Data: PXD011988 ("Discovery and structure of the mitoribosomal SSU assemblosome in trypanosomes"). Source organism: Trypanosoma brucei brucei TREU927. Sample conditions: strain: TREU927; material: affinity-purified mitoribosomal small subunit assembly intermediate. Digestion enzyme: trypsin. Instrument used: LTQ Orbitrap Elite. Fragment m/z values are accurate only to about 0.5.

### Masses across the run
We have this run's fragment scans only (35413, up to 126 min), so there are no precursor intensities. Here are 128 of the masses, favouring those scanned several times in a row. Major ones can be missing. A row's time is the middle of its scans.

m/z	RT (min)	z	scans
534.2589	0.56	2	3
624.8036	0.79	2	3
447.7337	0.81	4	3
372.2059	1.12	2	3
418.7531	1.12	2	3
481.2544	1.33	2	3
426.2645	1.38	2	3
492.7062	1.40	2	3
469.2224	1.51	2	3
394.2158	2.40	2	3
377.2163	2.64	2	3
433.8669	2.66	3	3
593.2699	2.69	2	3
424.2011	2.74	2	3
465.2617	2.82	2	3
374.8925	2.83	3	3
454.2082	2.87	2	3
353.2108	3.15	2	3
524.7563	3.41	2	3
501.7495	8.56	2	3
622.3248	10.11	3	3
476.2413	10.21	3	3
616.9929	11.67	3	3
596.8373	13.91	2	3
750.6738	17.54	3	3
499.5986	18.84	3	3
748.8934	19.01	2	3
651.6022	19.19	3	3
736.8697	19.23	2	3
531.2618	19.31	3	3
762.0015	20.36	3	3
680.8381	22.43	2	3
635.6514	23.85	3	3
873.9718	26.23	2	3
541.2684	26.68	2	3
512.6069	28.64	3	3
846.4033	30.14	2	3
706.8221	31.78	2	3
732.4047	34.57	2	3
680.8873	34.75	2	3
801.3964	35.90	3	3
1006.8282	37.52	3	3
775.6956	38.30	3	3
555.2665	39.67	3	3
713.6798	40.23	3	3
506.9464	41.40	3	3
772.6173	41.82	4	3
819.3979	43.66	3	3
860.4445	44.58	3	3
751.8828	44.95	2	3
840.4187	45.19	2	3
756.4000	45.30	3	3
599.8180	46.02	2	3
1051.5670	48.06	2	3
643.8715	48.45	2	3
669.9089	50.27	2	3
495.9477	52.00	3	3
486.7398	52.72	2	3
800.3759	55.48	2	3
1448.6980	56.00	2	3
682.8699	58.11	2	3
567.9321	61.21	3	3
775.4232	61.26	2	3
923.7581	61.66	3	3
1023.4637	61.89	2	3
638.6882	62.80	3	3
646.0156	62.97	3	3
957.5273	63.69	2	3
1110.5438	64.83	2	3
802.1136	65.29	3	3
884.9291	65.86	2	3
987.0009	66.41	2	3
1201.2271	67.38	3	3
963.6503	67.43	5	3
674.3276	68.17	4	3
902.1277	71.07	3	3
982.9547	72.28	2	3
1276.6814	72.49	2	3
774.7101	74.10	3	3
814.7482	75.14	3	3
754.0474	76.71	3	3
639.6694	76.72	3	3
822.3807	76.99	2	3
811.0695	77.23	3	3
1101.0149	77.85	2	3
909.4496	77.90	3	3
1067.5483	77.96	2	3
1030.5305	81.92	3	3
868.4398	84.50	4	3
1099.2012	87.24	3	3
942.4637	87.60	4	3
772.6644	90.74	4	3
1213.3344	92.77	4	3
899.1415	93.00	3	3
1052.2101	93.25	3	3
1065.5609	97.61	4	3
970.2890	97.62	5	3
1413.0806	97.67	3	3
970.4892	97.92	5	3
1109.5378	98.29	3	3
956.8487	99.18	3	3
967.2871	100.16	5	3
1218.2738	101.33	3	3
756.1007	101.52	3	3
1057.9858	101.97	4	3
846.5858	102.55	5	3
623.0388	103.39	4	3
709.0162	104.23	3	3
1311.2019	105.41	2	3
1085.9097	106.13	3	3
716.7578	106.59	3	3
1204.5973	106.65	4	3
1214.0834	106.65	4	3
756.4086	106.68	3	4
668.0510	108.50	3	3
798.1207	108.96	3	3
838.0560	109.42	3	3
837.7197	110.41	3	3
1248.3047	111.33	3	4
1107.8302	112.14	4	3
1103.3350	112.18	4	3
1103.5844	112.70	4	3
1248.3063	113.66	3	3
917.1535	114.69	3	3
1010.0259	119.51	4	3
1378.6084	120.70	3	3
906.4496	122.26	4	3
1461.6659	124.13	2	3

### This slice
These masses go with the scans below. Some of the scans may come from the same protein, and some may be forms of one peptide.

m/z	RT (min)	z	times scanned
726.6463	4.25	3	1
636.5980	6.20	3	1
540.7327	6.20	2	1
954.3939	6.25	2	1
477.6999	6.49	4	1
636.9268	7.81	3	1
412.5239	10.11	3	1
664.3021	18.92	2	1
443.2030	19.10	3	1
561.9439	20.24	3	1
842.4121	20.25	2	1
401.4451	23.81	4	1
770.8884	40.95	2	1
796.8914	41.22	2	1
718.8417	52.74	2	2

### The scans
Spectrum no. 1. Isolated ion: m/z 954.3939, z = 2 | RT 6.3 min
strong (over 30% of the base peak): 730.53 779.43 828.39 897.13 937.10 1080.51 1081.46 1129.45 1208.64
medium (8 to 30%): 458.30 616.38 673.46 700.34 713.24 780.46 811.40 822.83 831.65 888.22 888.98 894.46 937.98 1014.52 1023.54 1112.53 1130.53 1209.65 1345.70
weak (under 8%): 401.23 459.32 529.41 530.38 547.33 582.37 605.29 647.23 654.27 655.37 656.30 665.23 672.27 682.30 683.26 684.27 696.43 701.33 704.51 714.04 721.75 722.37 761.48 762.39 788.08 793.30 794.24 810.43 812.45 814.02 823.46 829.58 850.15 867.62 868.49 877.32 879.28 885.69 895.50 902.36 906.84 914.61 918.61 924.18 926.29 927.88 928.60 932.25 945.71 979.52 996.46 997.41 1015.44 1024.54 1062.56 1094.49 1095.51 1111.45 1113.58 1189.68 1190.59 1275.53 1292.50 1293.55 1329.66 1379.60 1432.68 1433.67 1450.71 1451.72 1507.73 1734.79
Rank 1: DMSDNHKGEDYSAGPER (near certain, 99%)
Ions assigned: y3 = 401.23, y4 = 458.30, y4 isotope = 459.32, y5 = 529.41, y5 isotope = 530.38, y6 = 616.38, a6 = 672.27, y12^2+ = 673.46, b6-18 = 682.30, b6 = 700.34, b6 isotope = 701.33, y13^2+ = 730.53, y7-18 = 761.48, y7 = 779.43, y7 isotope = 780.46, b7-18 = 810.43, b7-17 = 811.40, b7-17 isotope = 812.45, b7 = 828.39, b7 isotope = 829.58, y15^2+ = 831.65, y16-18^2+ = 888.22, y8 = 894.46, y8 isotope = 895.50, y16^2+ = 897.13, b9-18 = 996.46, b9-17 = 997.41, b9 = 1014.52, b9 isotope = 1015.44, y9 = 1023.54, y9 isotope = 1024.54, y10-18 = 1062.56, y10 = 1080.51, y10 isotope = 1081.46, b10-18 = 1111.45, b10-17 = 1112.53, b10-17 isotope = 1113.58, b10 = 1129.45, b10 isotope = 1130.53, y11 = 1208.64, y11 isotope = 1209.65, b11-17 = 1275.53, b11 = 1292.50, b11 isotope = 1293.55, y12 = 1345.70, b12 = 1379.60, b13-18 = 1432.68, b13-17 = 1433.67, b13 = 1450.71, b13 isotope = 1451.72, b14 = 1507.73

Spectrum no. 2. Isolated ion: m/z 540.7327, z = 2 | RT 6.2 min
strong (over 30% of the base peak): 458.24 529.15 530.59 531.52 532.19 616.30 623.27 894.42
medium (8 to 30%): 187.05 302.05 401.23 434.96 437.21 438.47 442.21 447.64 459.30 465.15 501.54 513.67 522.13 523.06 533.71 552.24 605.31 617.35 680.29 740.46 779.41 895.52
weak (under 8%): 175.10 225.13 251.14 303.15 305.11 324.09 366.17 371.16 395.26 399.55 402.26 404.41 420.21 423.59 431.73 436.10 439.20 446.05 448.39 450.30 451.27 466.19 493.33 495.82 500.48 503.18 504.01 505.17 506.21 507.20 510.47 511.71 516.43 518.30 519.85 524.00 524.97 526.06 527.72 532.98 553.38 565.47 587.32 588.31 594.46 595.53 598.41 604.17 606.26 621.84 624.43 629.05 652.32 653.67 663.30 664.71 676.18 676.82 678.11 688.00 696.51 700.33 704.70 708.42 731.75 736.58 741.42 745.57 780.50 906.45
Relative to scan 1, the neutral mass is about 827.32 Da lighter. Shared peaks include that scan's y3, y4, y5, y6, y7 and y8. Moved by the same mass: scan 1's b9 to 187.05 (b2 here), b10 to 302.05 (b3 here), b11 to 465.15 (b4 here), b12 to 552.24 (b5 here), b13 to 623.27 (b6 here).
Rank 1: GEDYSAGPER (near certain, 99%)
Ions assigned: y1 = 175.10, b2 = 187.05, b3 = 302.05, y3 = 401.23, y3 isotope = 402.26, a4 = 437.21, y8^2+ = 447.64, y4 = 458.24, y4 isotope = 459.30, b4 = 465.15, b4 isotope = 466.19, y5 = 529.15, parent-18^2+ = 531.52, b5 = 552.24, b5 isotope = 553.38, b6-18 = 605.31, b6-18 isotope = 606.26, y6 = 616.30, y6 isotope = 617.35, b6 = 623.27, b6 isotope = 624.43, b7 = 680.29, y7 = 779.41, y7 isotope = 780.50, y8 = 894.42, y8 isotope = 895.52, b9 = 906.45

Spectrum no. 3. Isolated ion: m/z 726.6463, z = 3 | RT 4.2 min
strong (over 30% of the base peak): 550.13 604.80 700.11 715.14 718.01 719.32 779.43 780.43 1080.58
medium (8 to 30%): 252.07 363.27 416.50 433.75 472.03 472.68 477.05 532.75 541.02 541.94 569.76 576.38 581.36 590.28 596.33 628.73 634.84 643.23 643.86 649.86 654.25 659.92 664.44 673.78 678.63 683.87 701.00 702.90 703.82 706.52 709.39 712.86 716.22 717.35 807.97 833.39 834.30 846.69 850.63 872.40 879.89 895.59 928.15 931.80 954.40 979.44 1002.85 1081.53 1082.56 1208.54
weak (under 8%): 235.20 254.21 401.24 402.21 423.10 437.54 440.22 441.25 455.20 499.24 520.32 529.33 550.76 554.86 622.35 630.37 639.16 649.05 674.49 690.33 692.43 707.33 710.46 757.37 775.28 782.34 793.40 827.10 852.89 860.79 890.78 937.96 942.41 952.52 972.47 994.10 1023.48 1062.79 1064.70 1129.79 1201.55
Relative to scan 1, the neutral mass is about 270.14 Da heavier. Shared peaks include scan 1's y3, y5, y7, y9, y10 and y11.
Rank 1: NRDMSDNHKGEDYSAGPER (near certain, 99%)
Ions assigned: b2-17 = 254.21, y3 = 401.24, y4-18 = 440.22, b4-18 = 499.24, y5 = 529.33, y10^2+ or b9-18^2+ = 541.02, b9^2+ = 550.13, y11^2+ = 604.80, b12^2+ = 700.11, b6 = 719.32, y7 = 779.43, b7 = 833.39, b7 isotope = 834.30, b17^2+ = 937.96, a8 = 942.41, b8-18 = 952.52, y17^2+ = 954.40, y9 = 1023.48, y10 = 1080.58, y10 isotope = 1081.53, y11 = 1208.54

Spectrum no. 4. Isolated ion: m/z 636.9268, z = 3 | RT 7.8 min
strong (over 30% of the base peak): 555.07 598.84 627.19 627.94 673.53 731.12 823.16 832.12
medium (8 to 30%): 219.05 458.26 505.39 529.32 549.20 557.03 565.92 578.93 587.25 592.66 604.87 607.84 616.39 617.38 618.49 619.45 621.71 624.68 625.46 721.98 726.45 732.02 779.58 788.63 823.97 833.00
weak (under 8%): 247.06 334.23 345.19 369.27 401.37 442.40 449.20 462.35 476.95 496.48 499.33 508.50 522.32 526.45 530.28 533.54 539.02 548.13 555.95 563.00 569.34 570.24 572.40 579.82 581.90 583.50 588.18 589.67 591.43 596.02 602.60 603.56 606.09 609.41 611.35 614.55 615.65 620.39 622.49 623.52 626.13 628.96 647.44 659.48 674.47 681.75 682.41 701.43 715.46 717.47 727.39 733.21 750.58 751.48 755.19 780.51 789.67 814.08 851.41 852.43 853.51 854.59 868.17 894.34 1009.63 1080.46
Relative to scan 1, this peptide measures about 0.99 Da heavier. Recurring here: that scan's y3, y4, y5, y6, y10, y12^2+ and y15^2+.
Rank 1: DMSDN[Deamidated]HKGEDYSAGPER (very likely, 95%)
Ions assigned: a2 = 219.05, b2 = 247.06, b3 = 334.23, y3 = 401.37, b4 = 449.20, y4 = 458.26, y5 = 529.32, y5 isotope = 530.28, y15^3+ = 555.07, b10-18^2+ = 557.03, b10^2+ = 565.92, y16^3+ = 598.84, y11^2+ = 604.87, y6 = 616.39, y6 isotope = 617.38, y12^2+ = 673.53, y13-18^2+ = 721.98, b13^2+ = 726.45, y13^2+ = 731.12, y7 or y14-18^2+ = 779.58, y14^2+ = 788.63, y15^2+ = 832.12, y10 = 1080.46

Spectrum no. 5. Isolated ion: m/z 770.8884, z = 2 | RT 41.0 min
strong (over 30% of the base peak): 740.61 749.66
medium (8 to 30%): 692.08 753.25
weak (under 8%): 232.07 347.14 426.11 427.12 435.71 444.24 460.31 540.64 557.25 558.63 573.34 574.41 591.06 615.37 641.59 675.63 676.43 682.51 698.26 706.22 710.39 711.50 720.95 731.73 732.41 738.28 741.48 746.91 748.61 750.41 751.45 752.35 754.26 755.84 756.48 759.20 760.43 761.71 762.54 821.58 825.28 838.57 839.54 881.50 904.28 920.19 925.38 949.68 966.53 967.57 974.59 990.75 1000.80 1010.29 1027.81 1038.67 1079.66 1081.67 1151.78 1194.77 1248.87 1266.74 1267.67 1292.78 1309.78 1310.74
Rank 1: unidentified

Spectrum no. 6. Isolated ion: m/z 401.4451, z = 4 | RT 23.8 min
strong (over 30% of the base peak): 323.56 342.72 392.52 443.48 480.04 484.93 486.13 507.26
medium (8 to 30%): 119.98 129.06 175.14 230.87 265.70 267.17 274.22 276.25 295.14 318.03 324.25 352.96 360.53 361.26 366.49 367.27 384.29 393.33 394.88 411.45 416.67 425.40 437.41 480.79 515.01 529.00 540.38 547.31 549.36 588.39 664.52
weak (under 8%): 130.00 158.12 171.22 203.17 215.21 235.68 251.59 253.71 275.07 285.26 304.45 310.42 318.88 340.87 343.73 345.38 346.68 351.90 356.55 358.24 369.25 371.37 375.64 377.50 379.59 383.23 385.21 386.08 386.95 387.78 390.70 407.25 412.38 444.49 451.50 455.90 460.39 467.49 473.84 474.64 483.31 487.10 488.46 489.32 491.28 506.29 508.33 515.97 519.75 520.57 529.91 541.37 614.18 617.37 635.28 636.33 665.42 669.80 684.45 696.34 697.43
Rank 1: FKTEEFHHWWR (near certain, 99%)
Ions assigned: immonium F = 119.98, y1 = 175.14, y3^2+ = 274.22, b2 = 276.25, y6^3+ = 323.56, y4^2+ = 342.72, y2 = 361.26, y5^2+ = 411.45, y9^3+ = 443.48, y6^2+ = 484.93, y10^3+ = 486.13, b4 = 506.29, b8^2+ = 529.00, y3 = 547.31, y7^2+ = 549.36, b5 = 635.28, b5 isotope = 636.33, y9^2+ = 664.52

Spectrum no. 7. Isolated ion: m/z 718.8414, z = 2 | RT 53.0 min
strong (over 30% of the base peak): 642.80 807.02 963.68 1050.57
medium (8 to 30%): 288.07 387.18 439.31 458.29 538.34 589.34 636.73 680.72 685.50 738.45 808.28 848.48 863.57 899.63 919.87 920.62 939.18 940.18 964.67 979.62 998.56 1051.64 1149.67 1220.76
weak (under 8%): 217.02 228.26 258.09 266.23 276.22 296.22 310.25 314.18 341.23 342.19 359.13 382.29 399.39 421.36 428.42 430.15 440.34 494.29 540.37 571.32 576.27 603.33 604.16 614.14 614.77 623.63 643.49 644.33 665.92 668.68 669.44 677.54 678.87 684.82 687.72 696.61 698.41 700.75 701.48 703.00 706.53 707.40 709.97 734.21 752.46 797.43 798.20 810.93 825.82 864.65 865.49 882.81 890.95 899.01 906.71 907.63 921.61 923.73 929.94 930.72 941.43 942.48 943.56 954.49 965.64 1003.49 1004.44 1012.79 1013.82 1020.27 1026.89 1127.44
Rank 1: TDAVAMYFVEYK (near certain, 99%)
Ions assigned: b3 = 288.07, y2 = 310.25, b4 = 387.18, y3-18 = 421.36, y3 = 439.31, b5 = 458.29, y4 = 538.34, b6-18 = 571.32, b6 = 589.34, y5 = 685.50, b7 = 752.46, y6 = 848.48, y7 = 979.62, b9 = 998.56, y8 = 1050.57, y8 isotope = 1051.64, y9 = 1149.67, y10 = 1220.76

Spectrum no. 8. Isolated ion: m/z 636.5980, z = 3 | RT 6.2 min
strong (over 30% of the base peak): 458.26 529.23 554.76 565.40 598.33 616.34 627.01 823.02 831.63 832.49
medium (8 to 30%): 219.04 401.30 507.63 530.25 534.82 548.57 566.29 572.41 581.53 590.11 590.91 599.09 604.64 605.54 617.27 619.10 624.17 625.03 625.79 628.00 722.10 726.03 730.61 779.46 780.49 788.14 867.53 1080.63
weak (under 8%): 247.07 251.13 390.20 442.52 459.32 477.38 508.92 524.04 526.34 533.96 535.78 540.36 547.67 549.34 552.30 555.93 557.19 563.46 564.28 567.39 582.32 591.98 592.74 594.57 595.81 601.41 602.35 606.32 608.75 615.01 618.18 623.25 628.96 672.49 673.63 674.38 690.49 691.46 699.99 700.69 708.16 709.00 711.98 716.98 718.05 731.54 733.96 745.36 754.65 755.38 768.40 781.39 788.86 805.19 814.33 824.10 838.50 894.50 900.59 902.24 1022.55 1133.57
Same neutral mass as scan 1, in a different charge state and at about the same time. Recurring here: that scan's y4, y5, y6, y7, y8, y10, y13^2+ and y15^2+.
Rank 1: DMSDNHKGEDYSAGPER (near certain, 99%)
Ions assigned: a2 = 219.04, b2 = 247.07, y3 = 401.30, y4 = 458.26, y4 isotope = 459.32, b9^2+ = 507.63, y5 = 529.23, y5 isotope = 530.25, y15^3+ = 554.76, b10^2+ = 565.40, y16^3+ or y6-18 = 598.33, y11^2+ = 604.64, y6 = 616.34, y6 isotope = 617.27, b13^2+ = 726.03, y13^2+ = 730.61, y7 = 779.46, y7 isotope = 780.49, y14^2+ = 788.14, y15^2+ = 831.63, b16^2+ = 867.53, y8 = 894.50, y10 = 1080.63

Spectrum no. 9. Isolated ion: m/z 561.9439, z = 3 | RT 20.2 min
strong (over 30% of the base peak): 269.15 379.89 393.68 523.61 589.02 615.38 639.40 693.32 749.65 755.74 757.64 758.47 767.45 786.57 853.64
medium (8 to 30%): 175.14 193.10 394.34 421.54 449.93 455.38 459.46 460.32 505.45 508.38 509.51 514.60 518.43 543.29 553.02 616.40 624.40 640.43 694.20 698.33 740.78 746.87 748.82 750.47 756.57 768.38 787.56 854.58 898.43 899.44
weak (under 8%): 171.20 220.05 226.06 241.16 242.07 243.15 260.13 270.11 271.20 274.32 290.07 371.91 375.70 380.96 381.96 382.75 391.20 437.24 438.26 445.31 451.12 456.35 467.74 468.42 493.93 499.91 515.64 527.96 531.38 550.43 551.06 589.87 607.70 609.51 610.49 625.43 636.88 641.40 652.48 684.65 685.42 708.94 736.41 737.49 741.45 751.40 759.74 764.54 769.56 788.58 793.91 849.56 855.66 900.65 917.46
Rank 1: GIQRPPHMQMAFDR (near certain, 99%)
Ions assigned: b2 = 171.20, y1 = 175.14, b7^2+ = 393.68, y7^2+ = 449.93, b4 = 455.38, b4 isotope = 456.35, b8^2+ = 459.46, y12^3+ = 505.45, y4 = 508.38, b9-18^2+ = 514.60, y8^2+ = 518.43, b9^2+ = 523.61, y13^3+ = 543.29, b10^2+ = 589.02, y10^2+ = 615.38, b11^2+ = 624.40, y5 = 639.40, y5 isotope = 640.43, y11^2+ = 693.32, b12^2+ = 698.33, b13^2+ = 755.74, y12^2+ = 757.64, y6 = 767.45, y6 isotope = 768.38, b7 = 786.57, b7 isotope = 787.56, y7 = 898.43, y7 isotope = 899.44

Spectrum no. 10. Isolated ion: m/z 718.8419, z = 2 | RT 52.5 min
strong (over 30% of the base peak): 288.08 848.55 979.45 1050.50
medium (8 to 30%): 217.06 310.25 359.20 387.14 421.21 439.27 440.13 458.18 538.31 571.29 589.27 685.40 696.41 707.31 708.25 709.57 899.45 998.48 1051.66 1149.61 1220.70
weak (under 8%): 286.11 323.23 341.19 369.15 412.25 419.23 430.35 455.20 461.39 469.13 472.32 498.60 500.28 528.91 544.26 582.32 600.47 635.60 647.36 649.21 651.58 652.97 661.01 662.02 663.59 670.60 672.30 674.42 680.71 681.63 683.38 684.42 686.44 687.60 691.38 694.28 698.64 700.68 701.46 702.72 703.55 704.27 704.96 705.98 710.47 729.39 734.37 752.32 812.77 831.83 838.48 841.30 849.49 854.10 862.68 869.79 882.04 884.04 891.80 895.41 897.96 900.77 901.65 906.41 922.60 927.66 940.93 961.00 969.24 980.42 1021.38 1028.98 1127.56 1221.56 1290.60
The same precursor as scan 7. The peaks in common include scan 7's y3, y4, y5, y6, y7, y8, y9 and y10.
Rank 1: TDAVAMYFVEYK (near certain, 99%)
Ions assigned: b2 = 217.06, b3 = 288.08, y2 = 310.25, a4 = 359.20, b4-18 = 369.15, b4 = 387.14, y3-18 = 421.21, a5 = 430.35, y3 = 439.27, b5 = 458.18, y4 = 538.31, b6-18 = 571.29, b6 = 589.27, y5 = 685.40, y5 isotope = 686.44, b7-18 = 734.37, b7 = 752.32, y6 = 848.55, y6 isotope = 849.49, b8 = 899.45, y7 = 979.45, b9 = 998.48, y8 = 1050.50, y8 isotope = 1051.66, b10 = 1127.56, y9 = 1149.61, y10 = 1220.70, y10 isotope = 1221.56, b11 = 1290.60

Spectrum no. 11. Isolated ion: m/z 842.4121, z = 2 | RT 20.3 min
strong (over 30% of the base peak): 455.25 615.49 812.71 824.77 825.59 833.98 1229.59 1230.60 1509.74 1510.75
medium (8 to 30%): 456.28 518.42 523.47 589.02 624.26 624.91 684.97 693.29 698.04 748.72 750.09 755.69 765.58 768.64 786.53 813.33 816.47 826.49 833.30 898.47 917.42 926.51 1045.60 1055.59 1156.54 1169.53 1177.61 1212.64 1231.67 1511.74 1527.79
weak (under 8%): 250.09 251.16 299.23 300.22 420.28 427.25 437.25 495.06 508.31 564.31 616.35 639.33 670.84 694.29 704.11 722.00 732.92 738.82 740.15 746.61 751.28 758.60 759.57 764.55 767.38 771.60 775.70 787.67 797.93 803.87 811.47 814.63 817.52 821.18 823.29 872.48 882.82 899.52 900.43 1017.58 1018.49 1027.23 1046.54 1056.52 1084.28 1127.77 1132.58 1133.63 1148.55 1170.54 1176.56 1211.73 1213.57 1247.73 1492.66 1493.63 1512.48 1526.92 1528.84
The same neutral mass as scan 9, in a different charge state and at about the same time. The peaks in common include scan 9's b13^2+, y4, y5, y6, y7, y8^2+, y10^2+ and y11^2+.
Rank 1: GIQRPPHMQMAFDR (near certain, 99%)
Ions assigned: b3 = 299.23, y3-17 = 420.28, a4 = 427.25, b4 = 455.25, b4 isotope = 456.28, y4 = 508.31, y8^2+ = 518.42, b9^2+ = 523.47, b10^2+ = 589.02, y10^2+ = 615.49, y5 = 639.33, y11^2+ = 693.29, b12^2+ = 698.04, b13^2+ = 755.69, y6 = 767.38, b7-18 = 768.64, b7 = 786.53, b7 isotope = 787.67, parent-18^2+ = 833.30, y7 = 898.47, b8-17 = 900.43, b8 = 917.42, b9 = 1045.60, b9 isotope = 1046.54, y9 = 1132.58, a10 = 1148.55, b10 = 1176.56, y10-17 = 1212.64, y10-17 isotope = 1213.57, y10 = 1229.59, y10 isotope = 1230.60, b11 = 1247.73, b13-17 = 1492.66, b13 = 1509.74, b13 isotope = 1510.75

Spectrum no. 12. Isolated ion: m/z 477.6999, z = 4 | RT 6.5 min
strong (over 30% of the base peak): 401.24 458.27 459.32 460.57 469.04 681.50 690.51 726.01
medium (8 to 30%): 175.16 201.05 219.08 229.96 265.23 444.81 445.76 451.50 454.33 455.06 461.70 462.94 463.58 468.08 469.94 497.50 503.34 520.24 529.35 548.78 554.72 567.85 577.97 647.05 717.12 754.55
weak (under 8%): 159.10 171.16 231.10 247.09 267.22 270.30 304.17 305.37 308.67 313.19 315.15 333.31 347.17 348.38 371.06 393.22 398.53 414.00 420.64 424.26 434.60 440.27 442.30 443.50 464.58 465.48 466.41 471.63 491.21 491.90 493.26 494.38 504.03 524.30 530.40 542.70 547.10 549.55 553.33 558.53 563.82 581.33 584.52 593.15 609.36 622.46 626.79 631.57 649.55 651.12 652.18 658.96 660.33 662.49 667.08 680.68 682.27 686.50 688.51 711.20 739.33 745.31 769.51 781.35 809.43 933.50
Same neutral mass as scan 8, in a different charge state and at about the same time. The peaks in common include scan 8's b2, b13^2+, y3, y4, y5 and y15^3+.
Rank 1: DMSDNHKGEDYSAGPER (near certain, 99%)
Ions assigned: y1 = 175.16, y3^2+ = 201.05, a2 = 219.08, b2 = 247.09, y5^2+ = 265.23, y2 = 304.17, y3 = 401.24, y4 = 458.27, b12^3+ = 460.57, b14^3+ or y9-18^2+ = 503.34, y5 = 529.35, y5 isotope = 530.40, y15^3+ = 554.72, b11^2+ = 647.05, b12-18^2+ = 681.50, b12^2+ = 690.51, b13^2+ = 726.01, b14^2+ = 754.55

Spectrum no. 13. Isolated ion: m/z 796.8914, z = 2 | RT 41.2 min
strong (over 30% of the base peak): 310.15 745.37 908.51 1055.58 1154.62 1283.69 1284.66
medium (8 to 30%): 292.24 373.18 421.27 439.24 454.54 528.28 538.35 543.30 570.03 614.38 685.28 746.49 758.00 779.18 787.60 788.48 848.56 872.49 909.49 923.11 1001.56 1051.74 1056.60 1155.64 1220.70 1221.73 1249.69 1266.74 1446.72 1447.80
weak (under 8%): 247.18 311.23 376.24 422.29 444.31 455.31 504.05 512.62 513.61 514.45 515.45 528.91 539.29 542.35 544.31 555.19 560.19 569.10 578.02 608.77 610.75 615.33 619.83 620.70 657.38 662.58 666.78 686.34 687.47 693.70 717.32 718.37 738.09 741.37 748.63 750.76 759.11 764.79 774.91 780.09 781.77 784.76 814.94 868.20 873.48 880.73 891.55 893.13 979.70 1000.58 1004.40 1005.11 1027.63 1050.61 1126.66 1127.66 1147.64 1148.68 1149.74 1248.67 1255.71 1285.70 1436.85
Against scan 10, this peptide measures about 156.10 Da heavier. The peaks in common include scan 10's y2, y3, y4, y5, y6, y8, y9 and y10. Moved by the same mass: scan 10's b2 to 373.18 (b3 here), b3 to 444.31 (b4 here), b4 to 543.30 (b5 here), b5 to 614.38 (b6 here), b6 to 745.37 (b7 here).
Rank 1: RTDAVAMYFVEYK (near certain, 99%)
Ions assigned: y2-18 = 292.24, y2 = 310.15, b3 = 373.18, y3-18 = 421.27, y3 = 439.24, b4 = 444.31, b9^2+ = 528.28, y4 = 538.35, y4 isotope = 539.29, b5 = 543.30, b5 isotope = 544.31, b6 = 614.38, b6 isotope = 615.33, y5 = 685.28, y5 isotope = 686.34, b7 = 745.37, b7 isotope = 746.49, y6 = 848.56, b8 = 908.51, b8 isotope = 909.49, y8 = 1050.61, b9 = 1055.58, b9 isotope = 1056.60, a10 = 1126.66, y9 = 1149.74, b10 = 1154.62, b10 isotope = 1155.64, y10 = 1220.70, y10 isotope = 1221.73, a11 = 1255.71, b11 = 1283.69, b11 isotope = 1284.66, y12 = 1436.85, b12 = 1446.72, b12 isotope = 1447.80

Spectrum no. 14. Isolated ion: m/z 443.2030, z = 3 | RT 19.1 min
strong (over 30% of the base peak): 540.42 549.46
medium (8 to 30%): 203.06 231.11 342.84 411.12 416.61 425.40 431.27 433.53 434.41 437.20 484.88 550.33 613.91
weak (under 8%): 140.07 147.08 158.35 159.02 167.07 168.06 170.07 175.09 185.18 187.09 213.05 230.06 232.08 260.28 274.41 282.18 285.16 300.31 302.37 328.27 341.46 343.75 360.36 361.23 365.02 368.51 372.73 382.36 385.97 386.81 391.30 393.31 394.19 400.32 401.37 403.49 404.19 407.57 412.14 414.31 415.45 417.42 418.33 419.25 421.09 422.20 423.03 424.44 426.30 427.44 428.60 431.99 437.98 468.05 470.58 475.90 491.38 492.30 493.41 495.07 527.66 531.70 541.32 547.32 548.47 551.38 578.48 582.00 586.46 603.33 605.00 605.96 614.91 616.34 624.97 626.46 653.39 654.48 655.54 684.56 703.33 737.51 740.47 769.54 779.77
Compared with scan 6, this peptide measures about 275.16 Da lighter. The peaks in common include that scan's y1, y2, y3, y4^2+, y5^2+, y6^2+ and y7^2+. Shifted by that mass: scan 6's b4 to 231.11 (b2 here).
Rank 1: TEEFHHWWR (near certain, 99%)
Ions assigned: y1 = 175.09, a2 = 203.06, b2 = 231.11, y4^2+ = 342.84, y2 = 361.23, y5^2+ = 411.12, parent-18^3+ = 437.20, y6^2+ = 484.88, y7-18^2+ = 540.42, y3 = 547.32, y7^2+ = 549.46, y8^2+ = 613.91

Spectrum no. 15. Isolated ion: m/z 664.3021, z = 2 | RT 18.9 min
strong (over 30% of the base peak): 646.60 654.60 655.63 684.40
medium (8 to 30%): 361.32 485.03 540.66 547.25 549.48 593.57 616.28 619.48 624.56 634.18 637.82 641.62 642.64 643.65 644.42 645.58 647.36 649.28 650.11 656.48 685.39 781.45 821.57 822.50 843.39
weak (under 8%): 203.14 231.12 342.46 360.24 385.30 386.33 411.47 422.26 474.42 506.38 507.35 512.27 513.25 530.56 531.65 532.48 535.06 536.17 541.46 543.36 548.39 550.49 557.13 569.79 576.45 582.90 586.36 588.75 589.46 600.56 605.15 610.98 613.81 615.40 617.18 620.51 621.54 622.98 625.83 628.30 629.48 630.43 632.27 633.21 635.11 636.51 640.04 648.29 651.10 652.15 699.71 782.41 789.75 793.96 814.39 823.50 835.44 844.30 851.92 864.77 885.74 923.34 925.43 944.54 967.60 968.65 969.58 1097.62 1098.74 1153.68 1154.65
Same neutral mass as scan 14, at another charge and at about the same time. Recurring here: scan 14's b2, y2, y3, y6^2+ and y7^2+.
Rank 1: TEEFHHWWR (near certain, 99%)
Ions assigned: a2 = 203.14, b2 = 231.12, b3 = 360.24, y2 = 361.32, y6^2+ = 485.03, b4 = 507.35, y3 = 547.25, y3 isotope = 548.39, y7^2+ = 549.48, b5 = 644.42, parent-18^2+ = 655.63, y4 = 684.40, y4 isotope = 685.39, b6 = 781.45, b6 isotope = 782.41, y5 = 821.57, b7 = 967.60, y7 = 1097.62, y7 isotope = 1098.74, b8 = 1153.68, b8 isotope = 1154.65

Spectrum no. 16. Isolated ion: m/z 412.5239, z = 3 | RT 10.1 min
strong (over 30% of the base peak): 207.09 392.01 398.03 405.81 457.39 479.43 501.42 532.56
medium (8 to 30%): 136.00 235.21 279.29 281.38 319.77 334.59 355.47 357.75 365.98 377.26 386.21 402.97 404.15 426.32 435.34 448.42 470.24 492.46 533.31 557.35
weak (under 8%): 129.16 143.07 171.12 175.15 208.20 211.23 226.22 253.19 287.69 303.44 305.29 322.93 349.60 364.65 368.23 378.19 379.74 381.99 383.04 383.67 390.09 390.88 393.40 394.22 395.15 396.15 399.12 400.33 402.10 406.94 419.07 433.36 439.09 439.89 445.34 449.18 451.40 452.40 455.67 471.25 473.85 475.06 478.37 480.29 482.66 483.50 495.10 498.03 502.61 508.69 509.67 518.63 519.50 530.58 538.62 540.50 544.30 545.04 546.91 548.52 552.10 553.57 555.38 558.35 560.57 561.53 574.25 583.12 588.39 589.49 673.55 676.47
Rank 1: not identified

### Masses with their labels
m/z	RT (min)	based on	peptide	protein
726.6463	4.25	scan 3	NRDMSDNHKGEDYSAGPER	50S ribosomal protein L17, putative (Q57YI7)
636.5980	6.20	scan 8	DMSDNHKGEDYSAGPER	50S ribosomal protein L17, putative (Q57YI7)
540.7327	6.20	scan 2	GEDYSAGPER	50S ribosomal protein L17, putative (Q57YI7)
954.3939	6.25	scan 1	DMSDNHKGEDYSAGPER	50S ribosomal protein L17, putative (Q57YI7)
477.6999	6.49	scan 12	DMSDNHKGEDYSAGPER	50S ribosomal protein L17, putative (Q57YI7)
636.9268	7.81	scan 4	DMSDN[Deamidated]HKGEDYSAGPER	50S ribosomal protein L17, putative (Q57YI7)
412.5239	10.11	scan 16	unknown	-
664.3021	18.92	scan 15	TEEFHHWWR	50S ribosomal protein L17, putative (Q57YI7)
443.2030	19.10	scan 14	TEEFHHWWR	50S ribosomal protein L17, putative (Q57YI7)
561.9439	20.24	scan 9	GIQRPPHMQMAFDR	50S ribosomal protein L17, putative (Q57YI7)
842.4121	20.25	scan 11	GIQRPPHMQMAFDR	50S ribosomal protein L17, putative (Q57YI7)
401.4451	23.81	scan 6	FKTEEFHHWWR	50S ribosomal protein L17, putative (Q57YI7)
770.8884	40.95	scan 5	unknown	-
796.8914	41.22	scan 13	RTDAVAMYFVEYK	50S ribosomal protein L17, putative (Q57YI7)
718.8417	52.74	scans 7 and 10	TDAVAMYFVEYK	50S ribosomal protein L17, putative (Q57YI7)

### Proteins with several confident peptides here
- Scans 1, 2, 3, 4, 6, 7, 8, 9, 10, 11, 12, 13, 14 and 15: 8 peptides of 50S ribosomal protein L17, putative (Tb08.11J15.1100, Q57YI7). These scans cover residues 154-185, 198-211 and 216-226 of its 301 residues.